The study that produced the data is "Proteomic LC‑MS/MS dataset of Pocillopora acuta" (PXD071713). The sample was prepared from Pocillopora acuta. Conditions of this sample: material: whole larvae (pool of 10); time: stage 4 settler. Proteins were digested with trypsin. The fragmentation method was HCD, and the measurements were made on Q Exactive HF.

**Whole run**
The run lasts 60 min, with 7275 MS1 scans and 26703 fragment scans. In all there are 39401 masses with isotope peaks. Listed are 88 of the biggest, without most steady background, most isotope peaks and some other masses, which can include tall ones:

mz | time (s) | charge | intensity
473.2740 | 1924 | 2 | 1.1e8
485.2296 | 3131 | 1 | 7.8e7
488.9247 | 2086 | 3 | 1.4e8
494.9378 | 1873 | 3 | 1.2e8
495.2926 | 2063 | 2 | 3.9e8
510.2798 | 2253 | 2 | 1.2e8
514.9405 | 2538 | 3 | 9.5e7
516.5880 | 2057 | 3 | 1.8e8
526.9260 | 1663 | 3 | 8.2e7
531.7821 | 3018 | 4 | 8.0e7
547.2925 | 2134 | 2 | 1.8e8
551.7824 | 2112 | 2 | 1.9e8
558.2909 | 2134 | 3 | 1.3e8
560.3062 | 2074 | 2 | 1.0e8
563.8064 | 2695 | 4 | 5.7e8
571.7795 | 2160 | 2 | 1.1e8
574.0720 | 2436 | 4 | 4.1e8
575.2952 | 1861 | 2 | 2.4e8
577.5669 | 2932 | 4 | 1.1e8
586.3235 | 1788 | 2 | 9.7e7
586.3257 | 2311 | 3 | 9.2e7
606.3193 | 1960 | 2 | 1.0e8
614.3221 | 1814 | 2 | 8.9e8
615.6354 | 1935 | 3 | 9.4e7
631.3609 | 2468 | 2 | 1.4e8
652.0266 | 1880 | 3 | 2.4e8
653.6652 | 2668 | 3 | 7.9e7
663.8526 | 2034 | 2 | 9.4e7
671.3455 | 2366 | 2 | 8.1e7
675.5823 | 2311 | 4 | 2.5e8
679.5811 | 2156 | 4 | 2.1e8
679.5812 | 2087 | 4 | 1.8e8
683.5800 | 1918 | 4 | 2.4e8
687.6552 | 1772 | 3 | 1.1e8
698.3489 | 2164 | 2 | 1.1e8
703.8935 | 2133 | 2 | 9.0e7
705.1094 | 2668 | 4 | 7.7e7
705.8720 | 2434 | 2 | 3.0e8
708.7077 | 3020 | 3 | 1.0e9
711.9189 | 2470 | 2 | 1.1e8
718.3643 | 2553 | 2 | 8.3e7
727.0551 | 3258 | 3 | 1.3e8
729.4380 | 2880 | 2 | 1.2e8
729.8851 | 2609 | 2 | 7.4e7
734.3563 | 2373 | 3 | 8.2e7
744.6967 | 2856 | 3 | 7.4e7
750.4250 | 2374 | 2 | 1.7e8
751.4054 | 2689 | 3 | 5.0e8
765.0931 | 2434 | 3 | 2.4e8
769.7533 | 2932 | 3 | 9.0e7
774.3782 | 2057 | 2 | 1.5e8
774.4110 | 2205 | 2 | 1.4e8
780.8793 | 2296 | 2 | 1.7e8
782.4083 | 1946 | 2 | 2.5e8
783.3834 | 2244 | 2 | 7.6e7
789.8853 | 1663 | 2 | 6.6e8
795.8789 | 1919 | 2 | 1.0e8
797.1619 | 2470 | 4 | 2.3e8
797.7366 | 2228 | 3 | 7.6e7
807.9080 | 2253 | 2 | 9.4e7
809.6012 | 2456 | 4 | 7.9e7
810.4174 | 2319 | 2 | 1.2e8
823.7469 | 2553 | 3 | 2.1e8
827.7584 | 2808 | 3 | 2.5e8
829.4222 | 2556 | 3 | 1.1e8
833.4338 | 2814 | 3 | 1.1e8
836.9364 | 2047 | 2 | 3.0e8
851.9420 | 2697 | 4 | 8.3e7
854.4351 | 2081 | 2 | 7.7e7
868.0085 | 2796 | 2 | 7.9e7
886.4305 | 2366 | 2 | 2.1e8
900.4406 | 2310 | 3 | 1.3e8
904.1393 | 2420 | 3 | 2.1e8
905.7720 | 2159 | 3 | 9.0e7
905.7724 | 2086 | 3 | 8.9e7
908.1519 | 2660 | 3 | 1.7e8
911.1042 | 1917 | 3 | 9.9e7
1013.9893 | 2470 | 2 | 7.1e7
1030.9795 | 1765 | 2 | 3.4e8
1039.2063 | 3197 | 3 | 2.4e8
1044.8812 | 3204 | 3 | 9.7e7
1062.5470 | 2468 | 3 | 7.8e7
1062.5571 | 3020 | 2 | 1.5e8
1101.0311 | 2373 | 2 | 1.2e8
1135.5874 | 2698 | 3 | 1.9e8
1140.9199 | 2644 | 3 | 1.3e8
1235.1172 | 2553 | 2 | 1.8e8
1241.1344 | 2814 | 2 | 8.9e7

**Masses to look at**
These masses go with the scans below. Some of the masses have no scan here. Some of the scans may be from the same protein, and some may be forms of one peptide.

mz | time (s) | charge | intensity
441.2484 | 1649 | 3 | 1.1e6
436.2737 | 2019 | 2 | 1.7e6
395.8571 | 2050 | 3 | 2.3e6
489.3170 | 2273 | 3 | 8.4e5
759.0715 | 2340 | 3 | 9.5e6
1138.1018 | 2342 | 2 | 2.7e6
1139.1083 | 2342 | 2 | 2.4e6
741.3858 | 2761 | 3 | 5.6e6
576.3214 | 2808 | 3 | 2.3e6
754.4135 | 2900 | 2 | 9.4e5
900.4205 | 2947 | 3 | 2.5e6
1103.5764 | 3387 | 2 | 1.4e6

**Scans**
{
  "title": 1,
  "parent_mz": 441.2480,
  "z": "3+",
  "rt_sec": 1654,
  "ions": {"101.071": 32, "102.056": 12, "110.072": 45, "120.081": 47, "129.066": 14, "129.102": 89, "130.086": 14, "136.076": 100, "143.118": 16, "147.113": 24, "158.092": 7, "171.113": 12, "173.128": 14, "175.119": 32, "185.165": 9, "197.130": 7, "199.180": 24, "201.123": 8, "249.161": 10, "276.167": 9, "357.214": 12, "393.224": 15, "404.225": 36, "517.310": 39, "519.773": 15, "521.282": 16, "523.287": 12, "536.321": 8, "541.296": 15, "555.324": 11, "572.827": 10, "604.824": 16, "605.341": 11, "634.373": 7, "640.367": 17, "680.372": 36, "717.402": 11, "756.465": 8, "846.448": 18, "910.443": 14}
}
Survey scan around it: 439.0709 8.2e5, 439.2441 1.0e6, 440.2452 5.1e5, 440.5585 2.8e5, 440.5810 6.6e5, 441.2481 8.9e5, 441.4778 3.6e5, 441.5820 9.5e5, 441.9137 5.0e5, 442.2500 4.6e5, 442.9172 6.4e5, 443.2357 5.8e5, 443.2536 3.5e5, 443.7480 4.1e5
What it could be:
1. IGLKEM(ox)IQFAR (99%)
Source protein: Glycerol-3-phosphate dehydrogenase [NAD(+)] (PMEA_00014374, A0AAU9WYQ7, Pocillopora meandrina)
Explained peaks: F immonium 120.081; Q immonium 101.071; y_1 175.119; y_7-CH4SO 846.448; y_4 521.282; y_10²⁺ 604.824; a_2 143.118; y_8²⁺ 519.773; y_3 393.224; y_7 910.443; E immonium 102.056; b_2 171.113; y_6-CH4SO 717.402; y_10-CH4SO²⁺ 572.827; y_5 634.373; y_1-NH3 158.092

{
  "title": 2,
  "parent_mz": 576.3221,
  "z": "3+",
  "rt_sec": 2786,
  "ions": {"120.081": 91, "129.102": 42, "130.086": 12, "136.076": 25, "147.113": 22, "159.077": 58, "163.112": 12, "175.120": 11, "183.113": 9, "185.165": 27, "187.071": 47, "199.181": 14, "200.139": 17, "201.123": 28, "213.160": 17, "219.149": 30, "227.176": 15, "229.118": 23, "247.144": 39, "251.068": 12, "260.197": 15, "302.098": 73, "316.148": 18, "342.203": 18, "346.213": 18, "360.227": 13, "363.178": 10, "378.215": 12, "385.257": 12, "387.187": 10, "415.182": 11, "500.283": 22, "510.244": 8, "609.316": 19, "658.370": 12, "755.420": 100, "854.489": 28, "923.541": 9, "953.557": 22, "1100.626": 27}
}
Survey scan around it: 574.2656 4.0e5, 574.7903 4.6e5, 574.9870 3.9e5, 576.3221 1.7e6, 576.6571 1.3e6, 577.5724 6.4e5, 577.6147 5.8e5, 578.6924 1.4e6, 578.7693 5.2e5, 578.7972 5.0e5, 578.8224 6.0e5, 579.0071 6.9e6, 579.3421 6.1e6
What it could be:
1. DADILVFVVPHQFVK (99%)
Source protein: Glycerol-3-phosphate dehydrogenase [NAD(+)] (PMEA_00014374, A0AAU9WYQ7, Pocillopora meandrina)
Explained peaks: y_6 755.420; F immonium 120.081; b_3 302.098; a_2 159.077; b_2 187.071; y_1-H2O 129.102; internal-VF 247.144; internal-VF-CO 219.149; internal-DI-CO 201.123; y_7 854.489; y_9 1100.626; internal-LV-CO 185.165; internal-DI 229.118; y_1 147.113; y_8 953.557; internal-PHQFV 609.316; internal-DIL 342.203; internal-VFV 346.213; internal-LV 213.160; internal-IL 227.176; internal-IL-CO 199.181; internal-LVF 360.227; y_1-NH3 130.086; y_6²⁺ 378.215; y_5 658.370; b_4 415.182; internal-PHQ 363.178; a_4 387.187; internal-PHQF 510.244

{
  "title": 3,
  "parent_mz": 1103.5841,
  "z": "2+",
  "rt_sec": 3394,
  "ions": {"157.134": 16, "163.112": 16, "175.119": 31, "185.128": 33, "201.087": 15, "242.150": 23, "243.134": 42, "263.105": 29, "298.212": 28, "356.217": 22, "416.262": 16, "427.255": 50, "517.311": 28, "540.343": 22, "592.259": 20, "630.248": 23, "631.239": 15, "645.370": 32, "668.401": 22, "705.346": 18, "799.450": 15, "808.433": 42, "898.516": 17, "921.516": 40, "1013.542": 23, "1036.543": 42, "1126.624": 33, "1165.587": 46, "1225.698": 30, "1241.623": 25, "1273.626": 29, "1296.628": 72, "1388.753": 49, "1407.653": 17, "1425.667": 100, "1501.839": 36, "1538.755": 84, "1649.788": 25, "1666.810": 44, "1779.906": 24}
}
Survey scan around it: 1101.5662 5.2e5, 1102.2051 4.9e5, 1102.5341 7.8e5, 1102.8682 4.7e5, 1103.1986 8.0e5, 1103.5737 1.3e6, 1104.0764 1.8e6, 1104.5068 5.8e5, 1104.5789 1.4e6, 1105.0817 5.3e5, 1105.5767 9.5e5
What it could be:
1. ALLELQLEMEDLYQTLQR (90%)
Source protein: Tr-type G domain-containing protein (pdam_00007646, A0A3M6TZW6, Pocillopora damicornis)
Explained peaks: y_11 1425.667; y_12 1538.755; y_10 1296.628; b_4 427.255; y_9 1165.587; y_13 1666.810; y_6 808.433; internal-LE 243.134; y_8 1036.543; y_7 921.516; b_2 185.128; y_5 645.370; y_1 175.119; y_4 517.311; b_3 298.212; y_13-NH3 1649.788; y_14 1779.906; internal-LQ 242.150; internal-LLE 356.217; b_6 668.401; b_5 540.343; y_11-H2O 1407.653; a_2 157.134; y_3 416.262

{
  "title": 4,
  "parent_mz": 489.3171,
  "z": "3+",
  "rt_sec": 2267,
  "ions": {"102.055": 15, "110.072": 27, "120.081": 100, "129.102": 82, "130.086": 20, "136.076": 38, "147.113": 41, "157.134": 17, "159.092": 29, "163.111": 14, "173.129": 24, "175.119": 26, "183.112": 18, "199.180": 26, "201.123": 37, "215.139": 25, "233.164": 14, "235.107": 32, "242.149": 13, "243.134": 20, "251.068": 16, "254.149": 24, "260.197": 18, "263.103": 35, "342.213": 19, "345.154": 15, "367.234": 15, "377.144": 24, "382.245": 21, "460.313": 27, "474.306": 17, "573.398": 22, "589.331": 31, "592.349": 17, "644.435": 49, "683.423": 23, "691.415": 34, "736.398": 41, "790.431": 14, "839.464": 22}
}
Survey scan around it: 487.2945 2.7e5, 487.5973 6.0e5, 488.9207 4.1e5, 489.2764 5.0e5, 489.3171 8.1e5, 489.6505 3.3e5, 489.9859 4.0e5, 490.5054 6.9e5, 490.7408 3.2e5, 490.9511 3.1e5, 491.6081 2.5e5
What it could be:
1. EVVKPGVIAISLIK (90%)
Source protein: Glycerol-3-phosphate dehydrogenase [NAD(+)] (PMEA_00014374, A0AAU9WYQ7, Pocillopora meandrina)
Explained peaks: y_1-H2O 129.102; y_6 644.435; y_1 147.113; a_2 201.123; b_7-H2O 691.415; y_4 460.313; internal-PGV 254.149; y_5 573.398; internal-VKPG 382.245; y_1-NH3 130.086; y_2 260.197; b_6-H2O 592.349; internal-PGVI 367.234; a_1 102.055

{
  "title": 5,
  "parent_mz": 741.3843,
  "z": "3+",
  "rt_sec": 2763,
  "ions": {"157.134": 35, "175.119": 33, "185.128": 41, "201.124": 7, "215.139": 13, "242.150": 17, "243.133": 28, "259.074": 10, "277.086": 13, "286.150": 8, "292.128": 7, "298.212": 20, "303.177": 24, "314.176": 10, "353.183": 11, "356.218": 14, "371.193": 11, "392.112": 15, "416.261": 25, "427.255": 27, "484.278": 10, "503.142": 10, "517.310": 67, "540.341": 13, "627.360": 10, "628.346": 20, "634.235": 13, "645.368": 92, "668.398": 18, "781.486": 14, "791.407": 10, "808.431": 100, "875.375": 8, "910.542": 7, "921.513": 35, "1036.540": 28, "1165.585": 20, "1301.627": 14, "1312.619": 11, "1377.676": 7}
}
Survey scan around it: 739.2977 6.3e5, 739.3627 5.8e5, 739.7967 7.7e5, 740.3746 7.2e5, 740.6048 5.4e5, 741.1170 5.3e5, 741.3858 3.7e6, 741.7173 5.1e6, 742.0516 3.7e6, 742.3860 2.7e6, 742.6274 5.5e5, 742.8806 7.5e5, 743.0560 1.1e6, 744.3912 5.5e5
Compared with scan 3, this peptide measures about 15.98 Da heavier. Shared peaks include that scan's y_1, y_3, y_4, y_5, y_6, y_7, y_8 and y_9. Shifted by that mass: that scan's y_10 to 1312.619.
What it could be:
1. ALLELQLEM(ox)EDLYQTLQR (99%)
Source protein: Tr-type G domain-containing protein (pdam_00007646, A0A3M6TZW6, Pocillopora damicornis)
Explained peaks: y_6 808.431; y_5 645.368; y_4 517.310; b_2 185.128; a_2 157.134; y_7 921.513; y_1 175.119; internal-LE 243.133; y_8 1036.540; b_4 427.255; y_3 416.261; y_2 303.177; y_9 1165.585; y_5-NH3 628.346; b_3 298.212; b_6 668.398; internal-LQ 242.150; internal-M(ox)ED 392.112; b_7 781.486; internal-LLE 356.218; b_11 1301.627; internal-EM(ox) 277.086; internal-TL 215.139; b_5 540.341; internal-ELQ-H2O 353.183; internal-ELQ 371.193; y_10 1312.619; internal-EM(ox)-H2O 259.074; y_5-H2O 627.360; y_6-NH3 791.407; internal-LELQ 484.278; y_2-NH3 286.150; internal-YQ 292.128

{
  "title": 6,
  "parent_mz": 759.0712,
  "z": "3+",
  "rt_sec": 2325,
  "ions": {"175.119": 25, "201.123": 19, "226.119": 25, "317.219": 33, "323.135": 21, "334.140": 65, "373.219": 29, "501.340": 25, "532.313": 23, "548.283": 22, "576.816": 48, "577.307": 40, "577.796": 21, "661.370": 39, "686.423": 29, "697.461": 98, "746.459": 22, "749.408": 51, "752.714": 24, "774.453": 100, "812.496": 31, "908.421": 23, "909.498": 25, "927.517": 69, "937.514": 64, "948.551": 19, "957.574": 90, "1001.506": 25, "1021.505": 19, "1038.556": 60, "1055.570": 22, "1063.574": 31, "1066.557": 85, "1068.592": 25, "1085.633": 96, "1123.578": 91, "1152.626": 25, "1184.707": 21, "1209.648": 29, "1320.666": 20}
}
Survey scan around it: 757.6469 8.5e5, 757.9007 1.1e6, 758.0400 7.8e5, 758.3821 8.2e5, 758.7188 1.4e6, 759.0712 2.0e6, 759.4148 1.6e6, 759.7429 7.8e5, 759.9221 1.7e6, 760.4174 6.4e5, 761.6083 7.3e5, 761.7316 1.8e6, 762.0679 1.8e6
What it could be:
1. YRVELLYEGPQDDPVALGIK (99%)
Source protein: Tr-type G domain-containing protein (pdam_00007646, A0A3M6TZW6, Pocillopora damicornis)
Explained peaks: b_6 774.453; y_7 697.461; b_9 1123.578; b_8 1066.557; y_9 927.517; b_7 937.514; y_10-NH3 1038.556; y_11²⁺ 576.816; b_5 661.370; y_3 317.219; y_8 812.496; y_12 1209.648; y_5 501.340; y_11 1152.626; internal-PQ 226.119; y_9-H2O 909.498; y_10 1055.570; b_4 548.283; a_6 746.459

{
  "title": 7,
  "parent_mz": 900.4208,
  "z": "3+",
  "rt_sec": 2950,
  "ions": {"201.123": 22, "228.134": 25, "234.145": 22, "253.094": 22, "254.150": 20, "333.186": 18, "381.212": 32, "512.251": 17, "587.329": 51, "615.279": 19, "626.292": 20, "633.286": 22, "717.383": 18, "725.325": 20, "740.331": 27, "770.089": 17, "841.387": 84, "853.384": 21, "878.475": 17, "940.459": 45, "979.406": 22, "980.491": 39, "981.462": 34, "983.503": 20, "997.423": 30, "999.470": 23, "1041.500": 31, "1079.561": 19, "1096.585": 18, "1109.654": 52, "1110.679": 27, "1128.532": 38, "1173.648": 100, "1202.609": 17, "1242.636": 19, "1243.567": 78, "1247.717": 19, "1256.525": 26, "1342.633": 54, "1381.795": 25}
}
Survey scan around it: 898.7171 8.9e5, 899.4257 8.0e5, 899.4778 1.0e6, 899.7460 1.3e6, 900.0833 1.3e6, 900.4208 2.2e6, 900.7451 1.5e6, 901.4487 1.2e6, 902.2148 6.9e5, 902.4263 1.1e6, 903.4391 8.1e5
What it could be:
1. DHPDLFQQTVQ(deam)M(ox)YVYEELIEGK (40%)
2. DHPDLFQQ(deam)TVQM(ox)YVYEELIEGK (25%)
3. DHPDLFQQTVQM(ox)YVYEELIEGK at M+1 (15%)
4. other (20%)
Source protein: Glycerol-3-phosphate dehydrogenase [NAD(+)] (PMEA_00014374, A0AAU9WYQ7, Pocillopora meandrina), if the peptide is right
Explained peaks for the leading candidate: y_8 980.491; b_2 253.094; b_7 853.384; b_6 725.325; y_9 1079.561; y_10 1242.636

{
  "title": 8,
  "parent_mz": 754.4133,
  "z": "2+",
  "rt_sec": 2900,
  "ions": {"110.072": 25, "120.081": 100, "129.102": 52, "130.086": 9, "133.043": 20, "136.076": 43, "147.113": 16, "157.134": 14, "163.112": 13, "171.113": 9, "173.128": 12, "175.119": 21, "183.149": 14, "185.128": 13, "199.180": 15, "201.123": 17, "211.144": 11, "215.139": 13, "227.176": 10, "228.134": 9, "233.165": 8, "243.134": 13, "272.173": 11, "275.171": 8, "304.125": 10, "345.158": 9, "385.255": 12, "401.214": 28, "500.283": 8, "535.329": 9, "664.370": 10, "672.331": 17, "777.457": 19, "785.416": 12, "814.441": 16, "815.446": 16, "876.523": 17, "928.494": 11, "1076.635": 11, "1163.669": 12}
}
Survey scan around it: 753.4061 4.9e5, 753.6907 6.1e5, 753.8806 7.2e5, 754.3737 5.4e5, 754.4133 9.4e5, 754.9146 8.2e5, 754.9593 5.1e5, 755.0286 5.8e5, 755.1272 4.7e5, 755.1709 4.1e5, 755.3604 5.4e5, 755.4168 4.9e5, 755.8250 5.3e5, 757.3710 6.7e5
What it could be:
1. LAC(cam)SSLVLEFLGAK (99%)
Source protein: PX domain-containing protein (pdam_00019683, A0A3M6UNJ6, Pocillopora damicornis)
Explained peaks: F immonium 120.081; y_1-H2O 129.102; C(cam) immonium 133.043; y_7 777.457; y_8 876.523; y_2-NH3 201.123; y_1 147.113; a_2 157.134; b_2 185.128; y_11 1163.669; y_10 1076.635; y_6 664.370; y_1-NH3 130.086; y_5 535.329; b_3 345.158; y_3 275.171

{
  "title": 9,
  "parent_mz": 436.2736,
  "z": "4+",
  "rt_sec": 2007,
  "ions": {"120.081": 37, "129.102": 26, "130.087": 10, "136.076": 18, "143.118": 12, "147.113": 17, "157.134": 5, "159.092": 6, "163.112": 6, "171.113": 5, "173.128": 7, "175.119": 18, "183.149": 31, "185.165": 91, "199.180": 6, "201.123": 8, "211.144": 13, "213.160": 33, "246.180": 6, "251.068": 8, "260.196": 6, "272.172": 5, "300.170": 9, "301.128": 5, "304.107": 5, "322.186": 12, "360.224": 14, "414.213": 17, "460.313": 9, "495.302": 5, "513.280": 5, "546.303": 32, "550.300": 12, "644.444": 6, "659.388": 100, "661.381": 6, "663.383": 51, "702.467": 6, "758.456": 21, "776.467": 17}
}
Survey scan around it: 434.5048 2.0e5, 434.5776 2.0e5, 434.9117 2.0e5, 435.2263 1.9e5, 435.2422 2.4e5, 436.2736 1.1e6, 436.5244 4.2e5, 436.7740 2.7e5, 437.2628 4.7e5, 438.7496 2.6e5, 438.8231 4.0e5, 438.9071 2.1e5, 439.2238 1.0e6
What it could be:
1. MKEVVKP(ox)GVIAISLIK at M+1 (35%)
2. M(ox)KEVVKPGVIAISLIK at M+1 (15%)
3. other (50%)
Source protein: Glycerol-3-phosphate dehydrogenase [NAD(+)] (PMEA_00014374, A0AAU9WYQ7, Pocillopora meandrina), if the peptide is right
Explained peaks for the leading candidate: y_1-H2O 129.102; y_1 147.113; y_1-NH3 130.087; y_4 460.313; y_2 260.196; y_6 644.444

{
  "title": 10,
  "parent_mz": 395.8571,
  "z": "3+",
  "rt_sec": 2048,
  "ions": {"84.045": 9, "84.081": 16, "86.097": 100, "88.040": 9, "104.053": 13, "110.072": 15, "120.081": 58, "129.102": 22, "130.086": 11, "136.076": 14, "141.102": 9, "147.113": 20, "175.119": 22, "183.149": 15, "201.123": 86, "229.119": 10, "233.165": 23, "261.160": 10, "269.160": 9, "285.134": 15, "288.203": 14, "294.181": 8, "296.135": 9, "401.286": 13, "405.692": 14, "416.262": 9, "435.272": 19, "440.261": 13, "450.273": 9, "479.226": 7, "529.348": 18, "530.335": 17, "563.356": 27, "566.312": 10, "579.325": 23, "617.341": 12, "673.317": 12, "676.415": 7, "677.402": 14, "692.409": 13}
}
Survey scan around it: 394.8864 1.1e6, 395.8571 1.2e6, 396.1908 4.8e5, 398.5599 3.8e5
What it could be:
1. DLFHTDYFK (99%)
Source protein: Glycerol-3-phosphate dehydrogenase [NAD(+)] (PMEA_00014374, A0AAU9WYQ7, Pocillopora meandrina)
Explained peaks: L/I immonium 86.097; a_2 201.123; F immonium 120.081; internal-LF-CO 233.165; y_1-H2O 129.102; y_1 147.113; K-NH3 immonium 84.081; H immonium 110.072; internal-FH 285.134; y_6²⁺ 405.692; Y immonium 136.076; y_5 673.317; y_1-NH3 130.086; b_2 229.119; internal-LF 261.160; a_1 88.040; y_2 294.181; y_7²⁺ 479.226

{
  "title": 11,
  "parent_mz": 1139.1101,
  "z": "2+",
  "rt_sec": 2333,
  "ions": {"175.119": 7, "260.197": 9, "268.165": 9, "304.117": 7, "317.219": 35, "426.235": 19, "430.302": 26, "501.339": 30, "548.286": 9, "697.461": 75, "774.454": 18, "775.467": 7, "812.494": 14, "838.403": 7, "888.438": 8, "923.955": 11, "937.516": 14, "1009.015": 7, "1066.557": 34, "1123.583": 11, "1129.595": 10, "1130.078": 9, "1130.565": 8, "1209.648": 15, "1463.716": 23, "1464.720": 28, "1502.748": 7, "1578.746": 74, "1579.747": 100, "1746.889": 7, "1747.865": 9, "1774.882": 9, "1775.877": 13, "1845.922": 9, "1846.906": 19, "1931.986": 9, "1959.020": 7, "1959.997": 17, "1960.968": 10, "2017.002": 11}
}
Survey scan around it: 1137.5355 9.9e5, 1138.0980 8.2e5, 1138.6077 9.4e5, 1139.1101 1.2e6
What it could be:
1. YRVELLYEGPQDDPVALGIK at M+2 (99%)
Source protein: Tr-type G domain-containing protein (pdam_00007646, A0A3M6TZW6, Pocillopora damicornis)
Explained peaks: b_13 iso1 1579.747; y_7 697.461; b_13 1578.746; y_3 317.219; b_8 1066.557; y_5 501.339; b_12 iso1 1464.720; y_4 430.302; b_12 1463.716; b_6 774.454; y_12 1209.648; b_7 937.516; y_8 812.494; b_15 iso1 1775.877; b_9 1123.583; p-NH3²⁺ 1129.595; b_16 1845.922; internal-PVA 268.165; b_15 1774.882; b_4 548.286; y_2 260.197; b_14²⁺ 838.403

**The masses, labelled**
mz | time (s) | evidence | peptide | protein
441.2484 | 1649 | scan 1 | IGLKEM(ox)IQFAR | Glycerol-3-phosphate dehydrogenase [NAD(+)] (A0AAU9WYQ7)
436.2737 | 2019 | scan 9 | MKEVVKP(ox)GVIAISLIK at M+1 (only a guess) | Glycerol-3-phosphate dehydrogenase [NAD(+)] (A0AAU9WYQ7), if the peptide is right
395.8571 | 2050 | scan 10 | DLFHTDYFK | Glycerol-3-phosphate dehydrogenase [NAD(+)] (A0AAU9WYQ7)
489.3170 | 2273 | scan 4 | EVVKPGVIAISLIK | Glycerol-3-phosphate dehydrogenase [NAD(+)] (A0AAU9WYQ7)
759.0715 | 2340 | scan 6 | YRVELLYEGPQDDPVALGIK | Tr-type G domain-containing protein (A0A3M6TZW6)
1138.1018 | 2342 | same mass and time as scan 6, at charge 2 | YRVELLYEGPQDDPVALGIK | Tr-type G domain-containing protein (A0A3M6TZW6)
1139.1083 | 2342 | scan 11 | YRVELLYEGPQDDPVALGIK at M+2 | Tr-type G domain-containing protein (A0A3M6TZW6)
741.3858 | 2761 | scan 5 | ALLELQLEM(ox)EDLYQTLQR | Tr-type G domain-containing protein (A0A3M6TZW6)
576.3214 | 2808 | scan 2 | DADILVFVVPHQFVK | Glycerol-3-phosphate dehydrogenase [NAD(+)] (A0AAU9WYQ7)
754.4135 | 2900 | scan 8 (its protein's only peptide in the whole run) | LAC(cam)SSLVLEFLGAK | PX domain-containing protein (A0A3M6UNJ6) (rests on one peptide)
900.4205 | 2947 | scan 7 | DHPDLFQQTVQ(deam)M(ox)YVYEELIEGK (only a guess) | Glycerol-3-phosphate dehydrogenase [NAD(+)] (A0AAU9WYQ7), if the peptide is right
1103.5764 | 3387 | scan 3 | ALLELQLEMEDLYQTLQR | Tr-type G domain-containing protein (A0A3M6TZW6)

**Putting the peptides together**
- Scans 1, 2, 4 and 10: 4 peptides of Glycerol-3-phosphate dehydrogenase [NAD(+)] (PMEA_00014374, A0AAU9WYQ7, Pocillopora meandrina). These scans cover residues 101-115, 123-136, 196-204 and 247-257 of its 361 residues. Scans 7 and 9 may belong here too.
- Scans 3, 5, 6 and 11: 2 peptides of Tr-type G domain-containing protein (pdam_00007646, A0A3M6TZW6, Pocillopora damicornis). These scans cover residues 163-180 and 350-369 of its 842 residues.